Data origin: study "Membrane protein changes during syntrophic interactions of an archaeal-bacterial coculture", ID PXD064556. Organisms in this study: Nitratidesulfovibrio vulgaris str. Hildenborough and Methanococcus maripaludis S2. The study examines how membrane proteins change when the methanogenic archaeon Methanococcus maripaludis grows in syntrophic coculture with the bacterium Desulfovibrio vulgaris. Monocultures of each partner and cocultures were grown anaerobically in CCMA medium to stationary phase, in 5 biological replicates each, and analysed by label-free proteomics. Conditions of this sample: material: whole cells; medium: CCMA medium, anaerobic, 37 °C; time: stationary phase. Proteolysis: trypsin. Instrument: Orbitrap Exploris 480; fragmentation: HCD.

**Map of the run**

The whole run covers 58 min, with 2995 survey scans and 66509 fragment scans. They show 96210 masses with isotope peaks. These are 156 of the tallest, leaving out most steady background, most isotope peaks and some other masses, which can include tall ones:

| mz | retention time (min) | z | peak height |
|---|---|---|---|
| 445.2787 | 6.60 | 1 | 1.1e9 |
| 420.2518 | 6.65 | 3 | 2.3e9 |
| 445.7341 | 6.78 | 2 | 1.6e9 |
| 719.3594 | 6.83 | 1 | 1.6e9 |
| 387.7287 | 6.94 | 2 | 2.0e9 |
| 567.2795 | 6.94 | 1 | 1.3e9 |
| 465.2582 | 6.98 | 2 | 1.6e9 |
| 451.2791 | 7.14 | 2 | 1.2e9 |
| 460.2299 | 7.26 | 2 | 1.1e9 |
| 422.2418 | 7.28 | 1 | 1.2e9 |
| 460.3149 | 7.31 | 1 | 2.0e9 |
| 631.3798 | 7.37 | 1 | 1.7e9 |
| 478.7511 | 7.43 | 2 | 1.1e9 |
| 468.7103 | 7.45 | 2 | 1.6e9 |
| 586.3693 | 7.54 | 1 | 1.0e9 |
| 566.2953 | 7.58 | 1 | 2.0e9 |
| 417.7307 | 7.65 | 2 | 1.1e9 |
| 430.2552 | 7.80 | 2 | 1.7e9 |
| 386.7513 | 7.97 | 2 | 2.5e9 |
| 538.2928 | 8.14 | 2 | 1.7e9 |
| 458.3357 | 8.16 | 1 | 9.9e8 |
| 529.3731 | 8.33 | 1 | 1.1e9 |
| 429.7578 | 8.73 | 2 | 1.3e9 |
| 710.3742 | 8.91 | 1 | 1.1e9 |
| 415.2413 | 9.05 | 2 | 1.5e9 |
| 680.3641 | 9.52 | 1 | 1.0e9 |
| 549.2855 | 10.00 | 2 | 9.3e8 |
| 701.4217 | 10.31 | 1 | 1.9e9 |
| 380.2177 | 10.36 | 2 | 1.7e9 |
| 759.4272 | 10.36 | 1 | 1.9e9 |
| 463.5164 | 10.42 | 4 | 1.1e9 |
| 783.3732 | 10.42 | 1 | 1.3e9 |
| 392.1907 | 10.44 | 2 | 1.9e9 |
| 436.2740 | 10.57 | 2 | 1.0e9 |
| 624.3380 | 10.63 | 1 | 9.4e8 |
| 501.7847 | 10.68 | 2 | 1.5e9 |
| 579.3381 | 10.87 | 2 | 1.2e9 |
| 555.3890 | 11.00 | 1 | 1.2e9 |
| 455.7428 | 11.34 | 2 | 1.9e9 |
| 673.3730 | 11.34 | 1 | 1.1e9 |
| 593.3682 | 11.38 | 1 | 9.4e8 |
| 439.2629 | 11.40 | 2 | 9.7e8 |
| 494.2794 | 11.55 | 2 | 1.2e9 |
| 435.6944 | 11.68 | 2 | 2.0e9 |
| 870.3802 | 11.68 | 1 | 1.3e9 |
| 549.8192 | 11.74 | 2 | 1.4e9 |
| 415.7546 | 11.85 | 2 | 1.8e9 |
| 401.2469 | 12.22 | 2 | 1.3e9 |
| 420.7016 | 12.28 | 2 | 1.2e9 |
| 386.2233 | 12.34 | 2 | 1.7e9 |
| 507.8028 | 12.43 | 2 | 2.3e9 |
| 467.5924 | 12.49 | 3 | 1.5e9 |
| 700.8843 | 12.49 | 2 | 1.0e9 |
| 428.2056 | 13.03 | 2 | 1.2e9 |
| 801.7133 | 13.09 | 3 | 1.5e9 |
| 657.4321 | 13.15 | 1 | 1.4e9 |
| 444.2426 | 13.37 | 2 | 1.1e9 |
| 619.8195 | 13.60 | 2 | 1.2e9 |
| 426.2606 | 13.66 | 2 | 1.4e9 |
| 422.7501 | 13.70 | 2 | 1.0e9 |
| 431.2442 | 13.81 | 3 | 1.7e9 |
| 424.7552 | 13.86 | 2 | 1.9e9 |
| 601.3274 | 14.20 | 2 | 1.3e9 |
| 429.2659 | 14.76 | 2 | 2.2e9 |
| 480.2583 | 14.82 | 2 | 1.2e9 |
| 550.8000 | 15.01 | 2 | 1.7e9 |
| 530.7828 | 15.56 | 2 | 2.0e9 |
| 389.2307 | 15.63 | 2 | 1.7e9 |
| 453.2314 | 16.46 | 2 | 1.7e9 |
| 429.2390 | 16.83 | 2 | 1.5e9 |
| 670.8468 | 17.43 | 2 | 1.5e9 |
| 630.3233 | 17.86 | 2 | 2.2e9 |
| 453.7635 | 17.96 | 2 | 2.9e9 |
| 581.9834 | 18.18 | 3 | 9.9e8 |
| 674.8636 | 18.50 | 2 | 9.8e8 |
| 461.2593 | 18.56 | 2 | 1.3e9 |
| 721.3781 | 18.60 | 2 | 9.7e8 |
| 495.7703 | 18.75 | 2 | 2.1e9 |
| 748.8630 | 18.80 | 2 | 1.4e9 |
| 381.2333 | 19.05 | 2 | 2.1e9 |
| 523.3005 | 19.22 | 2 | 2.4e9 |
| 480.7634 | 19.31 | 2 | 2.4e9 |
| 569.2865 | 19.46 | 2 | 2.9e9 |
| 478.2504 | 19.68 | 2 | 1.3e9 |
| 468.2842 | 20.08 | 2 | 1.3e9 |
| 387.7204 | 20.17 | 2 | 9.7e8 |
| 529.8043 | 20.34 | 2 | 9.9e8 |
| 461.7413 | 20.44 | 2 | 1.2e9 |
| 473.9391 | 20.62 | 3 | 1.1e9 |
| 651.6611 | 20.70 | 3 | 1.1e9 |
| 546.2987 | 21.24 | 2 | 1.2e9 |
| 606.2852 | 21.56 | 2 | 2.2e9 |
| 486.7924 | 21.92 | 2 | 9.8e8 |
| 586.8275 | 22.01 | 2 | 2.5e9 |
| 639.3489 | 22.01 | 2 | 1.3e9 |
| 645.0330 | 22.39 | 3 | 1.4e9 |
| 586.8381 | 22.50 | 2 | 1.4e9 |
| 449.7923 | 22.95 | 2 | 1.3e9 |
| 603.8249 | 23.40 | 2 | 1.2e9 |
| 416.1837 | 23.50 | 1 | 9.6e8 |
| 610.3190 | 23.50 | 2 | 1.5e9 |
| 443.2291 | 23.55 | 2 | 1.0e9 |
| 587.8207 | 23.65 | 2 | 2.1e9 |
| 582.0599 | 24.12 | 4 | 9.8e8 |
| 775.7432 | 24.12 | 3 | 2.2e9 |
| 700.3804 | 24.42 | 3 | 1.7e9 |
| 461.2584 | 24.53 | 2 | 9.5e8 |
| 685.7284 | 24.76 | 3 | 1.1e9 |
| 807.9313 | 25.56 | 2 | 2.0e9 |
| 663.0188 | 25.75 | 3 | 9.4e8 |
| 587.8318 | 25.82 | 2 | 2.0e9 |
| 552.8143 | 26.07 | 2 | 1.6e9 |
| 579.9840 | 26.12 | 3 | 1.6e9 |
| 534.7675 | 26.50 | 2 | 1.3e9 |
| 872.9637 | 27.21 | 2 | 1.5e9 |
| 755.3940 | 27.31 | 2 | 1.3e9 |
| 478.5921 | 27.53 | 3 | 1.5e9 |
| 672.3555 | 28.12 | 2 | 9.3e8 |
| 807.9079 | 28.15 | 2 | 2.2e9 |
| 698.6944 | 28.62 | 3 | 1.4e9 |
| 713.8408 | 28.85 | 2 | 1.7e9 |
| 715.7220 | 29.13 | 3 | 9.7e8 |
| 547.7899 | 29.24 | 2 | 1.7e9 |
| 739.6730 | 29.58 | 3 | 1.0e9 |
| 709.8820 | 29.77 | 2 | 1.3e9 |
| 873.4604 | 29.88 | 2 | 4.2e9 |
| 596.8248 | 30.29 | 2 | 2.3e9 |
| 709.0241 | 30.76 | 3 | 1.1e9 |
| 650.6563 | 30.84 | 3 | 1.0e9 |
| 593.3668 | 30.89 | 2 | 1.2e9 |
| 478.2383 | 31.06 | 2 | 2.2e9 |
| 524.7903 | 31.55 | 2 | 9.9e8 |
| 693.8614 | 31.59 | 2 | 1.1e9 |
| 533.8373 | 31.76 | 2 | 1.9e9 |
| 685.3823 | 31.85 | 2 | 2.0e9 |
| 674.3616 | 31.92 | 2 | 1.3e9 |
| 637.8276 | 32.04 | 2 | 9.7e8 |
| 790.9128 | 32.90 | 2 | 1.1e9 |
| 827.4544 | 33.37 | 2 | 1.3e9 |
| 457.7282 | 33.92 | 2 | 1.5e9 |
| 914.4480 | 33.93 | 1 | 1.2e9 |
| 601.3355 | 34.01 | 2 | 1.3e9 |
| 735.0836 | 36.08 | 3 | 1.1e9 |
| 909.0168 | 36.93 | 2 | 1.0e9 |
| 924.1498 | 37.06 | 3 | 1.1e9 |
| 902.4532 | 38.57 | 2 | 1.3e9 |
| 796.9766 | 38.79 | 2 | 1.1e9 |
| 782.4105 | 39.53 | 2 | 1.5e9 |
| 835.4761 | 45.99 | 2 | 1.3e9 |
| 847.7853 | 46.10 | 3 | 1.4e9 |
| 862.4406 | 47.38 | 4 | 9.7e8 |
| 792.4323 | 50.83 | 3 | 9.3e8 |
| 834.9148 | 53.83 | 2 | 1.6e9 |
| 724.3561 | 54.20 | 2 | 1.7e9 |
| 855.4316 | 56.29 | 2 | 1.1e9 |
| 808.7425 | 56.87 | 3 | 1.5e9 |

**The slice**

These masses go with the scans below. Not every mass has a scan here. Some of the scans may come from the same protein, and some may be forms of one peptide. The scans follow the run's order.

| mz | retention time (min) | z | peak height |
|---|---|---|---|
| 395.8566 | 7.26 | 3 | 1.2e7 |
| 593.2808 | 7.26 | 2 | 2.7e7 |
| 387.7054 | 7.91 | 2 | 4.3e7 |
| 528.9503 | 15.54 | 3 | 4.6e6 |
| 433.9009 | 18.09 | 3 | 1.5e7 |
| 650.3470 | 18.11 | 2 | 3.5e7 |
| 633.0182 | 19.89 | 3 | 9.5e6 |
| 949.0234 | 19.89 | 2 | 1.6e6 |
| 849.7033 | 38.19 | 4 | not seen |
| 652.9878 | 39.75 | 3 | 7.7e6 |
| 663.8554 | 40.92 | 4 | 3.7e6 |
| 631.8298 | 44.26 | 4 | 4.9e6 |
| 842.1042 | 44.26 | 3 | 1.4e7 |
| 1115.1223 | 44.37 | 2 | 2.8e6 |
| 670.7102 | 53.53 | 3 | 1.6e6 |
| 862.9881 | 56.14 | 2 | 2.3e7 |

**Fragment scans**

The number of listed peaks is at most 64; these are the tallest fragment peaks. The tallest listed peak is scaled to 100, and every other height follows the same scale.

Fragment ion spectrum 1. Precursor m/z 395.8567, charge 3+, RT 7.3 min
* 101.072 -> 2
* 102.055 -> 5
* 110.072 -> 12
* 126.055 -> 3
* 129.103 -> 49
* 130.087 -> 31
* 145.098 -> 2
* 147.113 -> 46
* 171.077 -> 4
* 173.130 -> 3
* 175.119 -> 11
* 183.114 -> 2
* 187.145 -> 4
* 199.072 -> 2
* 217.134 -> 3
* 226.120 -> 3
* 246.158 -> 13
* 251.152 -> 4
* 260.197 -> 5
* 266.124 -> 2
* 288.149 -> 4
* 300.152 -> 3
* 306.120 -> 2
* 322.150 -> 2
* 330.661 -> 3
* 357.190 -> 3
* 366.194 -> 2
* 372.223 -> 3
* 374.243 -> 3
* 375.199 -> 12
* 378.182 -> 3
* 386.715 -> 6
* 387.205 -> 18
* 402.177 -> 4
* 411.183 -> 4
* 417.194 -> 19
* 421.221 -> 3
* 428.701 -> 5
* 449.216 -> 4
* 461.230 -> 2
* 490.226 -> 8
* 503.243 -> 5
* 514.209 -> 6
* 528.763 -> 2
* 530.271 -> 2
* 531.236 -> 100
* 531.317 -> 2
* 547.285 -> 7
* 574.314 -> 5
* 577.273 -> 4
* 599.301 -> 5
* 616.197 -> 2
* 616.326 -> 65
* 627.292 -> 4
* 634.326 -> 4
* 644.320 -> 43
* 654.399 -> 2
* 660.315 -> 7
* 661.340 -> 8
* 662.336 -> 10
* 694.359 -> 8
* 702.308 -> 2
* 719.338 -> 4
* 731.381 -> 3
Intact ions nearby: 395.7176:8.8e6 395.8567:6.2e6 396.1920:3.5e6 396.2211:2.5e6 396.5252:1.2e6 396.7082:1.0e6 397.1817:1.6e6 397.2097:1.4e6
Candidate sequences: {"ESLHQTDEAR": "90%"}
Ion assignments: 175.119 is y1+ +R, 246.158 is y2+ +A, 375.199 is y3+ +E, 490.226 is y4+ +D, 719.338 is y6+ +QT, 428.701 is y7++ +H, 528.763 is y9++ +SL, 357.190 is y3-H2O+, 702.308 is y6-NH3+, 199.072 is b2-H2O+, 449.216 is b4-H2O+, 577.273 is b5-H2O+, 102.055 is a1+, 101.072 is immonium Q, 110.072 is immonium H

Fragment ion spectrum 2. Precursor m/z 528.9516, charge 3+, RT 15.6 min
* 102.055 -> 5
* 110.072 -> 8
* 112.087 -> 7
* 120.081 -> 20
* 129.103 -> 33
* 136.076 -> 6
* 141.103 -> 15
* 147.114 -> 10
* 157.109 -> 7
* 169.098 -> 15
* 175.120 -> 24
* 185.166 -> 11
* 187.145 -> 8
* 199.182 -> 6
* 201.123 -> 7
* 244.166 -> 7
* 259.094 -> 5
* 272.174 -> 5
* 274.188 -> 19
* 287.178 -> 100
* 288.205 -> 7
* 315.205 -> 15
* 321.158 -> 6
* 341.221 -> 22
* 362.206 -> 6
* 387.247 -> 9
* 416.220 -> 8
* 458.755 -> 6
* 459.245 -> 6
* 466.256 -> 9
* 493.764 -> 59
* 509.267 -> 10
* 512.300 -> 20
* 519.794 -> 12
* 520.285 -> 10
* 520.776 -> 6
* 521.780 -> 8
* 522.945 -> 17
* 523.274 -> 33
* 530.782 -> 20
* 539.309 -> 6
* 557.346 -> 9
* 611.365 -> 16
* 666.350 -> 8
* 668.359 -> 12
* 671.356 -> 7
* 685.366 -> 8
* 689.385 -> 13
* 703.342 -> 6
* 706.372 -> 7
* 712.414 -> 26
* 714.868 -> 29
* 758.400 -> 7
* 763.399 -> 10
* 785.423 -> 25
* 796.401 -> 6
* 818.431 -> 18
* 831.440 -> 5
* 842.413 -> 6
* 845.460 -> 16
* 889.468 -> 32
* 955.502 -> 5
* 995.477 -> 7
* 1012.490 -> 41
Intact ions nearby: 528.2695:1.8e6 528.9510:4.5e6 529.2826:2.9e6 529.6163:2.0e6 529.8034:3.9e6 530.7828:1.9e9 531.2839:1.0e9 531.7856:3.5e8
Candidate sequences: {"RPWVEQTDIRER": "99%"}
Ion assignments: 175.120 is y1+ +R, 287.178 is y4++ +IRE, 459.245 is y7++ +QTD, 666.350 is y10++ +WVE, 714.868 is y11++ +P, 539.309 is b4+, 668.359 is b5+ +E, 1012.490 is b8+ +QTD, 157.109 is y1-H2O+, 671.356 is y5-NH3+, 522.945 is parent-H2O+++, 523.274 is parent-NH3+++, 102.055 is immonium E, 112.087 is immonium R-NH3

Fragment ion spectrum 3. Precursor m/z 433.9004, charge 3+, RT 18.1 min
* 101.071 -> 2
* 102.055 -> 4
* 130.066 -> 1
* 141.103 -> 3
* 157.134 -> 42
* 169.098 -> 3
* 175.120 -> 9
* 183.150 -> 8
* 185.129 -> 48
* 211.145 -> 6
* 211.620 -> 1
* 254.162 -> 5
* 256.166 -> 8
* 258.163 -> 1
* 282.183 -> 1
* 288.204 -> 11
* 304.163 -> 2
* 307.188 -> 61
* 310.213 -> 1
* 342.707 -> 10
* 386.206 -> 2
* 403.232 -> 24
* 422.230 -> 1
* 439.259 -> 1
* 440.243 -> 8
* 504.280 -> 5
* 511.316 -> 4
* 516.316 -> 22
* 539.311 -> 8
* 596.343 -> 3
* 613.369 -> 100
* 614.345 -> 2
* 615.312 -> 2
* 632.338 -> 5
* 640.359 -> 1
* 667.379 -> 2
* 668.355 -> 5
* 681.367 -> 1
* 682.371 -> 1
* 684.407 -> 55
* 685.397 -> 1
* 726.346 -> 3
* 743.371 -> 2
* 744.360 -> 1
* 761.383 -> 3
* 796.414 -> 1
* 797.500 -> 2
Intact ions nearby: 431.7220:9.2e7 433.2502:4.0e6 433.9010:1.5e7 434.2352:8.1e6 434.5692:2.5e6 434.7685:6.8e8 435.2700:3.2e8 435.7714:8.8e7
Relative to scan 2, the neutral mass is about 285.15 Da lighter. The peaks in common include scan 2's b4+, b5+ and y1+.
Candidate sequences: {"RPWVEQTDIR": "99%"}
Ion assignments: 175.120 is y1+ +R, 288.204 is y2+ +I, 403.232 is y3+ +D, 504.280 is y4+ +T, 632.338 is y5+ +Q, 761.383 is y6+ +E, 254.162 is b2+ +RP, 440.243 is b3+ +W, 539.311 is b4+ +V, 668.355 is b5+ +E, 796.414 is b6+ +Q, 386.206 is y3-NH3+, 615.312 is y5-NH3+, 743.371 is y6-H2O+, 744.360 is y6-NH3+, 422.230 is b3-H2O+, 211.620 is b3-H2O++, 511.316 is a4+, 640.359 is a5+, 101.071 is immonium Q, 102.055 is immonium E
Further peaks fit a co-eluting peptide: ALAPIVER [z=2] - 185.129 is b2+, 256.166 is b3+, 304.163 is y2+, 516.316 is y4+, 613.369 is y5+, 684.407 is y6+

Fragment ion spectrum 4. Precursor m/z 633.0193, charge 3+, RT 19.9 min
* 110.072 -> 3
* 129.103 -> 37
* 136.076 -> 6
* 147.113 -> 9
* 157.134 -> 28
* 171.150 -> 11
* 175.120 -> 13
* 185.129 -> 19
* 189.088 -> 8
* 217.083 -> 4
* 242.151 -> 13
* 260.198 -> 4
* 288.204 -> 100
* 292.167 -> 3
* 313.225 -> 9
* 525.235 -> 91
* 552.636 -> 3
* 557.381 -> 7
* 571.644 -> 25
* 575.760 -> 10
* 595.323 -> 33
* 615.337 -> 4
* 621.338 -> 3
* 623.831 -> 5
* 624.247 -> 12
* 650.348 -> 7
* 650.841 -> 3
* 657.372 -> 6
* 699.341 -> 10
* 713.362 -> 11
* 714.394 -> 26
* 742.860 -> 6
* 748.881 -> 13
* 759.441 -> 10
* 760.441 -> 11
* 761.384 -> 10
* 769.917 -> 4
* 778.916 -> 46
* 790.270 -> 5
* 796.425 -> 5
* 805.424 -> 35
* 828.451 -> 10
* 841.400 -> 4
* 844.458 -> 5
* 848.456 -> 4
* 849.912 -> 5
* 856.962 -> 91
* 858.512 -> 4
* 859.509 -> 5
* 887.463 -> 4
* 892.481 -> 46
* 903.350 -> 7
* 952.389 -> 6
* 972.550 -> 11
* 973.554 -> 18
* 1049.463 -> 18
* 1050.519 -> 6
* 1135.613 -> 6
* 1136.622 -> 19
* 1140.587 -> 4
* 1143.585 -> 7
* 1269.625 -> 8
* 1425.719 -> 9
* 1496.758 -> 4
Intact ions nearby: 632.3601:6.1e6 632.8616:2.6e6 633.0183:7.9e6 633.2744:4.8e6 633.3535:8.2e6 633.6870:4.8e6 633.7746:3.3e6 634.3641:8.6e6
Compared with scan 3, this peptide measures about 597.36 Da heavier. Shared peaks include scan 3's y1+, y2+ and y6+.
Candidate sequences: {"LAGVEKRPWVEQTDIR": "99%"}
Ion assignments: 175.120 is y1+ +R, 288.204 is y2+ +I, 761.384 is y6+, 1143.585 is y9+ +PWV, 650.348 is y10++ +R, 714.394 is y11++ +K, 778.916 is y12++ +E, 828.451 is y13++ +V, 552.636 is y13+++, 856.962 is y14++ +G, 571.644 is y14+++, 892.481 is y15++ +A, 595.323 is y15+++, 185.129 is b2+ +LA, 242.151 is b3+ +G, 805.424 is b14++, 769.917 is y12-H2O++, 848.456 is y14-NH3++, 796.425 is b14-H2O++, 157.134 is a2+, 189.088 is int TD-CO, 217.083 is int TD
Further peaks fit a co-eluting peptide: KYNVSDAVLVR [z=2] - 292.167 is b2+, 557.381 is y5+, 759.441 is y7+, 858.512 is y8+, 972.550 is y9+, 1135.613 is y10+

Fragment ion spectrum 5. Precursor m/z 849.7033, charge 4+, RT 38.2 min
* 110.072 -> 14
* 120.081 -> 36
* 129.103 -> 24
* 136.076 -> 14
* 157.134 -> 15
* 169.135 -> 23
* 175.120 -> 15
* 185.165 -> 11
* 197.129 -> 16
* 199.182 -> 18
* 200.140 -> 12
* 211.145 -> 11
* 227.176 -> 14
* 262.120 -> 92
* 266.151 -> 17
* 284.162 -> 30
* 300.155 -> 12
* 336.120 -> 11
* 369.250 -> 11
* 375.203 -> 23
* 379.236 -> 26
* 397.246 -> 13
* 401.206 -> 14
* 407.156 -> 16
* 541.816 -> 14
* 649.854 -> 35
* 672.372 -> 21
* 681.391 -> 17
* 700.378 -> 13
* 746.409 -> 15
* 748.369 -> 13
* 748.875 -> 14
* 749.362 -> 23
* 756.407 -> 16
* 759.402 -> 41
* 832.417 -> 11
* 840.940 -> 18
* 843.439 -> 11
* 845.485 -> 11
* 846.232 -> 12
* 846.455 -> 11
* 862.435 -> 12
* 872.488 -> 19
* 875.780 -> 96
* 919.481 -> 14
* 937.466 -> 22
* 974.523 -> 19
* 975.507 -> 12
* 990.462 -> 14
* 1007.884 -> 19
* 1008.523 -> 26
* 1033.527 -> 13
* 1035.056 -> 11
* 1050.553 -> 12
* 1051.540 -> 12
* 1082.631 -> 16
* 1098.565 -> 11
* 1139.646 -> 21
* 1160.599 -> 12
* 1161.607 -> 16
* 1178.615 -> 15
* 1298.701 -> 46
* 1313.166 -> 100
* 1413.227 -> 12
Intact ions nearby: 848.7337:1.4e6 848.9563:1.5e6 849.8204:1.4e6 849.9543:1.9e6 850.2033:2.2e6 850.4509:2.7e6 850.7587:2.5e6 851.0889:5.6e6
Candidate sequences: {"FNLPVSIPGYLEEVTLKPGRESLHQTDEAR": "90%"}
Ion assignments: 175.120 is y1+ +R, 748.369 is y13++, 919.481 is y16++ +TLK, 1033.527 is y18++ +EV, 843.439 is y22+++, 1313.166 is y23++ +P, 875.780 is y23+++, 1413.227 is y25++ +SI, 975.507 is y26+++ +V, 262.120 is b2+ +FN, 375.203 is b3+ +L, 266.151 is int PVS-H2O, 284.162 is int PVS, 397.246 is int LPVS, 110.072 is immonium H, 120.081 is immonium F, 136.076 is immonium Y, 748.875 is y13++ M+1

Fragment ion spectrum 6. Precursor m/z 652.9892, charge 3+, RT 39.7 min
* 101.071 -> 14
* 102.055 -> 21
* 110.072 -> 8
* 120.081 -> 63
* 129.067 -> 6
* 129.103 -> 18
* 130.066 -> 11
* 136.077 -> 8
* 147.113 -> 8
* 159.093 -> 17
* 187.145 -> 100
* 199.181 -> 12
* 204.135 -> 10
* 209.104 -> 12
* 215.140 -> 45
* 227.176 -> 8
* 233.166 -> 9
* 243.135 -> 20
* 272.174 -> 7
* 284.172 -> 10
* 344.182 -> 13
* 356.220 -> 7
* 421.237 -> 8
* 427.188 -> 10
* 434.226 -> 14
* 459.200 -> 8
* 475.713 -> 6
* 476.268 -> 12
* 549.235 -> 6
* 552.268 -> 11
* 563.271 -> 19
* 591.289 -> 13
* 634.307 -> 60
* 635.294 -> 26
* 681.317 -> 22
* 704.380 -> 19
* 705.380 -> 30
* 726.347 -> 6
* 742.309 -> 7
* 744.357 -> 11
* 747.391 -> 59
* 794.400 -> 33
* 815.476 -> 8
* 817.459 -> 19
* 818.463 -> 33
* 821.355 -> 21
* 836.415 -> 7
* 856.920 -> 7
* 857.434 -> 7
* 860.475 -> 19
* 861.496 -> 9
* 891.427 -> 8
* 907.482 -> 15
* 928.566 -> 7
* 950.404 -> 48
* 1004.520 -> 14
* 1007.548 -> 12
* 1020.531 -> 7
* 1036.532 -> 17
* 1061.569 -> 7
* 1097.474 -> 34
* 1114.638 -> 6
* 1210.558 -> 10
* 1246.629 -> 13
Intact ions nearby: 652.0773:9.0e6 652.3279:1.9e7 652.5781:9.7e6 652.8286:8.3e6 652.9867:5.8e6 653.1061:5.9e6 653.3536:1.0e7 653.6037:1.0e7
Candidate sequences: {"AHPDVDWEFLLAETEGK": "99%"}
Ion assignments: 147.113 is y1+ +K, 204.135 is y2+ +G, 434.226 is y4+ +TE, 563.271 is y5+ +E, 634.307 is y6+ +A, 747.391 is y7+ +L, 860.475 is y8+ +L, 1007.548 is y9+ +F, 209.104 is b2+ +AH, 821.355 is b7+, 950.404 is b8+ +E, 1097.474 is b9+ +F, 549.235 is b9++, 1210.558 is b10+ +L, 129.103 is y1-H2O+, 742.309 is int PDVDWE, 102.055 is immonium E, 110.072 is immonium H, 120.081 is immonium F, 159.093 is immonium W

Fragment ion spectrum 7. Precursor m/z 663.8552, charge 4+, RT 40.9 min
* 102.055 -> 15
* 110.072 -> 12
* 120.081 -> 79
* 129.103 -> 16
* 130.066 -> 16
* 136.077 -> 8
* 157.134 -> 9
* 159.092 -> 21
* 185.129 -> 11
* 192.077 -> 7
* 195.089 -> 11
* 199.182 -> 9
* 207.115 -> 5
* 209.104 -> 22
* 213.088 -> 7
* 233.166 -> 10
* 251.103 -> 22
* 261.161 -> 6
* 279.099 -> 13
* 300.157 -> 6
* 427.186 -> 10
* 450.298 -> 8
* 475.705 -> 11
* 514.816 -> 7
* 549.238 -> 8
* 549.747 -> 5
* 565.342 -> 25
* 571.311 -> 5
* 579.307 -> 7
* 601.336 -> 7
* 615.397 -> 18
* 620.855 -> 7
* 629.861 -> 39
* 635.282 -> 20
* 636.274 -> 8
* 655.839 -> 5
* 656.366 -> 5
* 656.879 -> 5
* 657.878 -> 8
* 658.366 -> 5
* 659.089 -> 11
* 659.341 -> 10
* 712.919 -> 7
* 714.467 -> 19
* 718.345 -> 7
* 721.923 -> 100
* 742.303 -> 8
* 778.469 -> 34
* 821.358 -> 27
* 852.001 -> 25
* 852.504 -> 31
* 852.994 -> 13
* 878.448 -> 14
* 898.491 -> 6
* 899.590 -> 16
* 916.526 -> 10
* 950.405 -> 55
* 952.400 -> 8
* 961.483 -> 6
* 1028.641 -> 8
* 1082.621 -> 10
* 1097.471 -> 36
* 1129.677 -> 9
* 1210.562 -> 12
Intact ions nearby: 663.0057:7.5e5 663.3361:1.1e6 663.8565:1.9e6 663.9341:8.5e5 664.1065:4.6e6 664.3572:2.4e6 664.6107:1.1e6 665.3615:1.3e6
Compared with scan 6, the neutral mass is about 695.45 Da heavier. Recurring here: scan 6's b2+, b7+, b8+, b9+, b9++ and b10+. Shifted by that mass: that scan's y2+ to 899.590 (y8+ here), y4+ to 1129.677 (y10+ here).
Candidate sequences: {"AHPDVDWEFLLAETEGKVAQLRK": "99%"}
Ion assignments: 615.397 is y5+, 714.467 is y6+ +V, 899.590 is y8+ +GK, 450.298 is y8++, 514.816 is y9++ +E, 1129.677 is y10+ +T, 565.342 is y10++, 629.861 is y11++ +E, 721.923 is y13++ +LA, 778.469 is y14++ +L, 852.001 is y15++ +F, 916.526 is y16++ +E, 209.104 is b2+ +AH, 635.282 is b6+, 821.358 is b7+ +W, 950.405 is b8+ +E, 475.705 is b8++, 1097.471 is b9+ +F, 549.238 is b9++, 1210.562 is b10+ +L, 129.103 is y1-H2O+, 620.855 is y11-H2O++, 712.919 is y13-H2O++, 157.134 is int LA-CO, 185.129 is int LA, 213.088 is int PD, 233.166 is int FL-CO, 261.161 is int FL, 427.186 is int PDVD, 102.055 is immonium E, 110.072 is immonium H, 120.081 is immonium F, 159.092 is immonium W, 852.504 is y15++ M+1

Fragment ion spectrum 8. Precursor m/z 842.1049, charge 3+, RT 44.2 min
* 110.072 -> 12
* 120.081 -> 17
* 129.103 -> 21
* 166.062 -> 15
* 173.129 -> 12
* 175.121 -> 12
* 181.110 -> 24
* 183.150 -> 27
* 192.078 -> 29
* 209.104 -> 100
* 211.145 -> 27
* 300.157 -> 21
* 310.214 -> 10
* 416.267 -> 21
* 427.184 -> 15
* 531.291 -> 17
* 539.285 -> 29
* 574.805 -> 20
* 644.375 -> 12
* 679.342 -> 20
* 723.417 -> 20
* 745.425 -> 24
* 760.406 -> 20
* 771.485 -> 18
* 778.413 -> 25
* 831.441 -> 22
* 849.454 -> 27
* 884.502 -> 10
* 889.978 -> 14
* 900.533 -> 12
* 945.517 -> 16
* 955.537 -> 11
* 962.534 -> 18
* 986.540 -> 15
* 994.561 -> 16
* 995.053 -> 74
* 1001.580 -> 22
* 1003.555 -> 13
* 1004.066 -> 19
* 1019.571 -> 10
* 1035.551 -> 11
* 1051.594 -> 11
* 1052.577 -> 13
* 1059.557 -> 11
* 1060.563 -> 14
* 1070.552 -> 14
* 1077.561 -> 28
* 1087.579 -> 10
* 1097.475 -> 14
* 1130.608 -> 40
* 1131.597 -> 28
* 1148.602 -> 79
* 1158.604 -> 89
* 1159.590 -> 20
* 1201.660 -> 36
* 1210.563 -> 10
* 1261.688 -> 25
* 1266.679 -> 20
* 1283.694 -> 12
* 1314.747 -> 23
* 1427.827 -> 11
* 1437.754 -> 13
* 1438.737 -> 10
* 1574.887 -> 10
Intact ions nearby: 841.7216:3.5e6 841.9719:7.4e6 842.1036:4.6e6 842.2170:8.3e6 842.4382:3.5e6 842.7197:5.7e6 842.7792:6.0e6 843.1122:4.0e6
Compared with scan 7, this peptide measures about 128.10 Da lighter. The peaks in common include scan 7's b2+, b9+ and b10+. Shifted by that mass: scan 7's y8+ to 771.485 (y7+ here), y10+ to 1001.580 (y9+ here).
Candidate sequences: {"AHPDVDWEFLLAETEGKVAQLR": "99%"}
Ion assignments: 175.121 is y1+ +R, 416.267 is y3+ +QL, 771.485 is y7+, 900.533 is y8+ +E, 1001.580 is y9+ +T, 1201.660 is y11+ +AE, 1314.747 is y12+ +L, 1427.827 is y13+ +L, 1574.887 is y14+ +F, 945.517 is y16++ +WE, 1052.577 is y18++ +VD, 1158.604 is y20++ +PD, 209.104 is b2+ +AH, 1097.475 is b9+, 1210.563 is b10+ +L, 181.110 is a2+, 427.184 is int PDVD, 110.072 is immonium H, 120.081 is immonium F

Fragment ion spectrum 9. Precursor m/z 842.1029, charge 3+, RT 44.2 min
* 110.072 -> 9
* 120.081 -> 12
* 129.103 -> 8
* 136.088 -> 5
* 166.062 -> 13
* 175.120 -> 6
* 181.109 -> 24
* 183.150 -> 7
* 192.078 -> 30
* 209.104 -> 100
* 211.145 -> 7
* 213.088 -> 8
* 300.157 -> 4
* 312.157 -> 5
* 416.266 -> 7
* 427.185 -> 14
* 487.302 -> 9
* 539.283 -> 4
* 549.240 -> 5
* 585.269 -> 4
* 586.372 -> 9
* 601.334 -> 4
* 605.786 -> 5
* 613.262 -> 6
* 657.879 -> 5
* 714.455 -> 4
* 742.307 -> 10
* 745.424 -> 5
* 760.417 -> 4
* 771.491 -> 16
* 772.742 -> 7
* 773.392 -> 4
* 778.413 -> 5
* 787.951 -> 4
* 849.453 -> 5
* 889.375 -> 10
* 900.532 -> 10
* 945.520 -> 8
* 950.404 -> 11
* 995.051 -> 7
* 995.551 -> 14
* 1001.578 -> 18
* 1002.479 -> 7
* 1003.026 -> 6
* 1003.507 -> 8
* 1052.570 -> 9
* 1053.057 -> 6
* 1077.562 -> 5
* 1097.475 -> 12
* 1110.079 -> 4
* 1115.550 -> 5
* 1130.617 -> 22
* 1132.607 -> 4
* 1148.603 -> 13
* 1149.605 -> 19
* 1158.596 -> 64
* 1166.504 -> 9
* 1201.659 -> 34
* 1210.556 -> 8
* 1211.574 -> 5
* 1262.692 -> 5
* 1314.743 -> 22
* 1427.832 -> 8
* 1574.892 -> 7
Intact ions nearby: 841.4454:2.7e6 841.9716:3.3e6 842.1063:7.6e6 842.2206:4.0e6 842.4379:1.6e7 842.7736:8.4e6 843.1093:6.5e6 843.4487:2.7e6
The same precursor as scan 8 and at about the same time. Recurring here: that scan's y9+, y11+, y12+, y13+, y14+, y16++, y18++ and y20++.
Candidate sequences: {"AHPDVDWEFLLAETEGKVAQLR": "99%"}
Ion assignments: 175.120 is y1+ +R, 416.266 is y3+ +QL, 487.302 is y4+ +A, 586.372 is y5+ +V, 714.455 is y6+ +K, 771.491 is y7+ +G, 900.532 is y8+ +E, 1001.578 is y9+ +T, 1130.617 is y10+ +E, 1201.659 is y11+ +A, 601.334 is y11++, 1314.743 is y12+ +L, 657.879 is y12++, 1427.832 is y13+ +L, 1574.892 is y14+ +F, 787.951 is y14++, 945.520 is y16++ +WE, 1003.026 is y17++ +D, 1052.570 is y18++ +V, 1110.079 is y19++ +D, 1158.596 is y20++ +P, 772.742 is y20+++, 209.104 is b2+ +AH, 950.404 is b8+, 1097.475 is b9+ +F, 549.240 is b9++, 1210.556 is b10+ +L, 605.786 is b10++, 1149.605 is y20-H2O++, 181.109 is a2+, 213.088 is int PD, 312.157 is int PDV, 427.185 is int PDVD, 613.262 is int PDVDW, 742.307 is int PDVDWE, 110.072 is immonium H, 120.081 is immonium F

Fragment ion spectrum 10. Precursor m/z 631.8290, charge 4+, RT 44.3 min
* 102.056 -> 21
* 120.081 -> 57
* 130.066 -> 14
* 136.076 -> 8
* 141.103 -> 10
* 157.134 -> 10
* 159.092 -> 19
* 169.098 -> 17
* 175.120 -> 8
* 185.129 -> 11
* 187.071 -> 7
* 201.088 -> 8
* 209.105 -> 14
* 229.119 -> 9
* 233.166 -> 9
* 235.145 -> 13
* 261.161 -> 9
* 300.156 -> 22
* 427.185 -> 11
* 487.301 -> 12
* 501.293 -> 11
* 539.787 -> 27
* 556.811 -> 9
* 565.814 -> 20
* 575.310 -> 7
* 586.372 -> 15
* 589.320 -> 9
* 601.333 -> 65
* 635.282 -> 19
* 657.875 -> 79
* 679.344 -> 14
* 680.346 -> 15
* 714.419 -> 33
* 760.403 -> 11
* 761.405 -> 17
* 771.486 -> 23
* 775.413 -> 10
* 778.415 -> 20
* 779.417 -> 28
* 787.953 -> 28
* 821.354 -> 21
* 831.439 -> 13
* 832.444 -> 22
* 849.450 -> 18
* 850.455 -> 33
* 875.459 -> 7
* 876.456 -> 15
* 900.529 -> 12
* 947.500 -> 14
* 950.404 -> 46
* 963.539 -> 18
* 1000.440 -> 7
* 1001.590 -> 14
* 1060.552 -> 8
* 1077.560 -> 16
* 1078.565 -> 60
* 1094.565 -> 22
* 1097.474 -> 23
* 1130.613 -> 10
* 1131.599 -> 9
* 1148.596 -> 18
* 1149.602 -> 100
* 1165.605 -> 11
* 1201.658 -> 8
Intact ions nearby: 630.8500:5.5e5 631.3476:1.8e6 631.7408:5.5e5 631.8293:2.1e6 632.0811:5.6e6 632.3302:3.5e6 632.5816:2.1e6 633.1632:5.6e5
The same neutral mass as scan 9, in a different charge state and at about the same time. Shared peaks include that scan's y5+, y7+, y8+, y10+, y11+, y11++, y12++ and y14++.
Candidate sequences: {"AHPDVDWEFLLAETEGKVAQLR": "99%"}
Ion assignments: 175.120 is y1+ +R, 487.301 is y4+ +AQL, 586.372 is y5+ +V, 771.486 is y7+ +GK, 900.529 is y8+ +E, 501.293 is y9++ +T, 1130.613 is y10+ +E, 565.814 is y10++, 1201.658 is y11+ +A, 601.333 is y11++, 657.875 is y12++ +L, 714.419 is y13++ +L, 787.953 is y14++ +F, 209.105 is b2+ +AH, 635.282 is b6+, 821.354 is b7+ +W, 950.404 is b8+ +E, 1097.474 is b9+ +F, 556.811 is y10-H2O++, 1149.602 is y20-H2O++, 157.134 is int LA-CO, 185.129 is int LA, 187.071 is int EG, 201.088 is int AE, 233.166 is int FL-CO, 261.161 is int FL, 427.185 is int PDVD, 102.056 is immonium E, 120.081 is immonium F, 159.092 is immonium W

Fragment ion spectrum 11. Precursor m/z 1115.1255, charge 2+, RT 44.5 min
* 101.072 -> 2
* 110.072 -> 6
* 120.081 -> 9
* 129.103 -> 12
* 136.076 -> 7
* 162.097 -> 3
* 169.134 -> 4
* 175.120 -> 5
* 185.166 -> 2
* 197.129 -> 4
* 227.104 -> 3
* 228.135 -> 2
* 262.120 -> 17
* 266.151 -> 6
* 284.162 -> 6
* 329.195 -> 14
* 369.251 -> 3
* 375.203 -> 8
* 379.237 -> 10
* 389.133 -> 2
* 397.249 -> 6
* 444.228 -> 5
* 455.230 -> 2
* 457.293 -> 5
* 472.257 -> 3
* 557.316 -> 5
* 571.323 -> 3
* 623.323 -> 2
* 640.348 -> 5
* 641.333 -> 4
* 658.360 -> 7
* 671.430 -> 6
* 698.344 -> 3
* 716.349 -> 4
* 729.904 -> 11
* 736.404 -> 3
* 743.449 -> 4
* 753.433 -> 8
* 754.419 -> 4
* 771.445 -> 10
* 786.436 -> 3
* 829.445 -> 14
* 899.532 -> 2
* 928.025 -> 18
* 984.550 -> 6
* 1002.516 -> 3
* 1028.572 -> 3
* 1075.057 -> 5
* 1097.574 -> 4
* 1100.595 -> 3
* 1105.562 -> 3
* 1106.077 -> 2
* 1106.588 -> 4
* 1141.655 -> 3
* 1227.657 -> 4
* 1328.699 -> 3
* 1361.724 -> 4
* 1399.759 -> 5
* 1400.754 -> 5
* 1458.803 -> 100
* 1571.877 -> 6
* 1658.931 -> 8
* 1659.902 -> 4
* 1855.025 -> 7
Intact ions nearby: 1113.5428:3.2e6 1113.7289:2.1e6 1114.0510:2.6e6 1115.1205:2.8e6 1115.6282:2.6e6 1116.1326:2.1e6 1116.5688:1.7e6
Against scan 5, the neutral mass is about 1166.55 Da lighter. Recurring here: that scan's b2+, b3+ and y1+. Moved by the same mass, divided by the ion's charge: scan 5's y23++ to 729.904 (y13++ here).
Candidate sequences: {"FNLPVSIPGYLEEVTLKPGR": "99%"}
Ion assignments: 175.120 is y1+ +R, 329.195 is y3+ +PG, 457.293 is y4+ +K, 671.430 is y6+ +TL, 899.532 is y8+ +EV, 1028.572 is y9+ +E, 1141.655 is y10+ +L, 1361.724 is y12+ +GY, 1458.803 is y13+ +P, 729.904 is y13++, 1571.877 is y14+ +I, 786.436 is y14++, 1658.931 is y15+ +S, 1855.025 is y17+ +PV, 928.025 is y17++, 984.550 is y18++ +L, 262.120 is b2+ +FN, 375.203 is b3+ +L, 472.257 is b4+ +P, 571.323 is b5+ +V, 658.360 is b6+ +S, 771.445 is b7+ +I, 455.230 is b4-NH3+, 640.348 is b6-H2O+, 641.333 is b6-NH3+, 753.433 is b7-H2O+, 754.419 is b7-NH3+, 743.449 is a7+, 1106.588 is parent-NH3++, 169.134 is int PV-CO, 197.129 is int PV, 228.135 is int NL, 266.151 is int PVS-H2O, 284.162 is int PVS, 397.249 is int LPVS, 120.081 is immonium F, 136.076 is immonium Y

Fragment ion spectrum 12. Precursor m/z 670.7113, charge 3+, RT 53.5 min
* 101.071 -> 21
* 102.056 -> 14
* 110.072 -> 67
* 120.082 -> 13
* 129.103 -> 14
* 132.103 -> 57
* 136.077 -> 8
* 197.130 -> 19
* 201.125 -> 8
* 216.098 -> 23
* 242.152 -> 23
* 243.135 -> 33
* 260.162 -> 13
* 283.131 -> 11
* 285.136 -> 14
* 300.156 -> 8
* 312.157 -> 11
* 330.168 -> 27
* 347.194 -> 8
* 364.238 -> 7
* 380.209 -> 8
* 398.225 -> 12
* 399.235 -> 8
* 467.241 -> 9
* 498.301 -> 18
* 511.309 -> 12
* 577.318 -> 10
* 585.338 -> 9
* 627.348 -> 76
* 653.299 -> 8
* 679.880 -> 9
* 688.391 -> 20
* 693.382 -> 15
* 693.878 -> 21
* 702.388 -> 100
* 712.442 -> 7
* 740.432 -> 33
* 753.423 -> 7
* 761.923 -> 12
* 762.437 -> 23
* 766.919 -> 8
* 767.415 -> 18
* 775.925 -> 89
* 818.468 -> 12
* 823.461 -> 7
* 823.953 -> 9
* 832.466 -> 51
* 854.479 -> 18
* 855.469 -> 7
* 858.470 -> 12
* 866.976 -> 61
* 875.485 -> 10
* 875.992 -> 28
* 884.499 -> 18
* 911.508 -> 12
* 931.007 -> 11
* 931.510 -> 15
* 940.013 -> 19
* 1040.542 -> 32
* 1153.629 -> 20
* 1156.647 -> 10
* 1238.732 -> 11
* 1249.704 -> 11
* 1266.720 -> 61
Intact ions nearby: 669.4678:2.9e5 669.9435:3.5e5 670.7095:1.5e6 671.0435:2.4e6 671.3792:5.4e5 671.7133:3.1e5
Candidate sequences: {"ERLVEINGELLHFLSQL": "99%"}
Ion assignments: 132.103 is y1+ +L, 260.162 is y2+ +Q, 347.194 is y3+ +S, 1156.647 is y10+, 399.235 is b3+ +ERL, 498.301 is b4+ +V, 627.348 is b5+ +E, 740.432 is b6+ +I, 854.479 is b7+ +N, 911.508 is b8+ +G, 1040.542 is b9+ +E, 1153.629 is b10+ +L, 577.318 is b10++, 1266.720 is b11+ +L, 702.388 is b12++ +H, 775.925 is b13++ +F, 832.466 is b14++ +L, 875.992 is b15++ +S, 940.013 is b16++ +Q, 242.152 is y2-H2O+, 243.135 is y2-NH3+, 330.168 is y3-NH3+, 693.382 is b12-H2O++, 693.878 is b12-NH3++, 766.919 is b13-H2O++, 767.415 is b13-NH3++, 823.461 is b14-H2O++, 823.953 is b14-NH3++, 866.976 is b15-H2O++, 931.007 is b16-H2O++, 102.056 is a1+, 712.442 is a6+, 201.125 is int LS, 216.098 is int SQ, 285.136 is int HF, 300.156 is int GEL, 364.238 is int LLH, 511.309 is int LLHF, 101.071 is immonium Q, 110.072 is immonium H, 120.082 is immonium F, 931.510 is b16-H2O++ M+1

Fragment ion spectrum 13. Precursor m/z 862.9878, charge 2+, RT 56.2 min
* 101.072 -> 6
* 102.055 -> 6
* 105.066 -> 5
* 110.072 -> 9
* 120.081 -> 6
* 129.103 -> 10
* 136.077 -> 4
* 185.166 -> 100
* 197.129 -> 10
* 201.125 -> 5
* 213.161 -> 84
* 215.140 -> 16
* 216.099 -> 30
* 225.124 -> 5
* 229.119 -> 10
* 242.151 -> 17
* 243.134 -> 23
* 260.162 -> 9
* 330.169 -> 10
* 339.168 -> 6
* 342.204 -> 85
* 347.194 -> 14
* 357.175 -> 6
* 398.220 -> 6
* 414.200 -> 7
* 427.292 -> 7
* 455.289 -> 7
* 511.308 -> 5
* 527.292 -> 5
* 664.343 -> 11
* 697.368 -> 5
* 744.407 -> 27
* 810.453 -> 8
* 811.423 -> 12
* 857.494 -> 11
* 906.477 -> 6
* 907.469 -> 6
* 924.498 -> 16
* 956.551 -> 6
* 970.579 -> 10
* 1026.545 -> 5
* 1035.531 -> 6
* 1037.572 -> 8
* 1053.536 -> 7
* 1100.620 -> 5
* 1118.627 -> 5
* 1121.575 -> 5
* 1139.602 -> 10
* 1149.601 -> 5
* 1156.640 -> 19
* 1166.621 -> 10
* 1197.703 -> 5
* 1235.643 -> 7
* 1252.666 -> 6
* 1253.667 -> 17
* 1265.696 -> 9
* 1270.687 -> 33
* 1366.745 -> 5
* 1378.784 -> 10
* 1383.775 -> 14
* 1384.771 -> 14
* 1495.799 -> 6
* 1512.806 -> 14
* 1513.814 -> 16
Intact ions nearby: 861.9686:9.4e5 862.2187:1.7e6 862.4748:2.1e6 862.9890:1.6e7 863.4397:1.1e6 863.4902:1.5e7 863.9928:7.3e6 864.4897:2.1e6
Relative to scan 12, the neutral mass is about 285.15 Da lighter. Shared peaks include that scan's y2+, y3+ and y10+. Shifted by that mass: scan 12's b5+ to 342.204 (b3+ here), b6+ to 455.289 (b4+ here).
Candidate sequences: {"LVEINGELLHFLSQL": "99%"}
Ion assignments: 260.162 is y2+ +QL, 347.194 is y3+ +S, 744.407 is y6+ +HFL, 857.494 is y7+ +L, 970.579 is y8+ +L, 1156.640 is y10+ +GE, 1270.687 is y11+ +N, 1383.775 is y12+ +I, 1512.806 is y13+ +E, 213.161 is b2+ +LV, 342.204 is b3+ +E, 455.289 is b4+ +I, 1118.627 is b10+, 1265.696 is b11+ +F, 1378.784 is b12+ +L, 242.151 is y2-H2O+, 243.134 is y2-NH3+, 330.169 is y3-NH3+, 1252.666 is y11-H2O+, 1253.667 is y11-NH3+, 1366.745 is y12-NH3+, 1495.799 is y13-NH3+, 1100.620 is b10-H2O+, 185.166 is a2+, 427.292 is a4+, 201.125 is int LS, 216.099 is int SQ, 229.119 is int VE, 398.220 is int LHF, 414.200 is int EING, 511.308 is int LLHF, 101.072 is immonium Q, 102.055 is immonium E, 110.072 is immonium H, 120.081 is immonium F, 1384.771 is y12+ M+1, 1513.814 is y13+ M+1

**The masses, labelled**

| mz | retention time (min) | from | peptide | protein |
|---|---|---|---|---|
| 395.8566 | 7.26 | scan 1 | ESLHQTDEAR | Metallo-beta-lactamase family protein (Q72BV4) |
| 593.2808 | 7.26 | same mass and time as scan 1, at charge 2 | ESLHQTDEAR | Metallo-beta-lactamase family protein (Q72BV4) |
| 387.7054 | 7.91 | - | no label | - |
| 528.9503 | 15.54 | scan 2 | RPWVEQTDIRER | Metallo-beta-lactamase family protein (Q72BV4) |
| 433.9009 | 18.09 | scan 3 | RPWVEQTDIR | Metallo-beta-lactamase family protein (Q72BV4) |
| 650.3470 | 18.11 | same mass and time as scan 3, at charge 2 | RPWVEQTDIR | Metallo-beta-lactamase family protein (Q72BV4) |
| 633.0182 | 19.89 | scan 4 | LAGVEKRPWVEQTDIR | Metallo-beta-lactamase family protein (Q72BV4) |
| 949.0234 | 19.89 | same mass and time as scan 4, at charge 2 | LAGVEKRPWVEQTDIR | Metallo-beta-lactamase family protein (Q72BV4) |
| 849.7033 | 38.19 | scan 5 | FNLPVSIPGYLEEVTLKPGRESLHQTDEAR | Metallo-beta-lactamase family protein (Q72BV4) |
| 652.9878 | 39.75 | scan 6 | AHPDVDWEFLLAETEGK | Metallo-beta-lactamase family protein (Q72BV4) |
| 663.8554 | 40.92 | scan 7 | AHPDVDWEFLLAETEGKVAQLRK | Metallo-beta-lactamase family protein (Q72BV4) |
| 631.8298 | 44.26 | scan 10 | AHPDVDWEFLLAETEGKVAQLR | Metallo-beta-lactamase family protein (Q72BV4) |
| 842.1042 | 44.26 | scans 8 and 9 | AHPDVDWEFLLAETEGKVAQLR | Metallo-beta-lactamase family protein (Q72BV4) |
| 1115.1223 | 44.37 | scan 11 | FNLPVSIPGYLEEVTLKPGR | Metallo-beta-lactamase family protein (Q72BV4) |
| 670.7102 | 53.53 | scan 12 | ERLVEINGELLHFLSQL | Metallo-beta-lactamase family protein (Q72BV4) |
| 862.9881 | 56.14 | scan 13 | LVEINGELLHFLSQL | Metallo-beta-lactamase family protein (Q72BV4) |

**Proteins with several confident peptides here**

- Scans 1, 2, 3, 4, 5, 6, 7, 8, 9, 10, 11, 12 and 13: 11 peptides of Metallo-beta-lactamase family protein (DVU_1530, Q72BV4, Nitratidesulfovibrio vulgaris). These scans cover residues 450-502 and 504-536 of its 536 residues.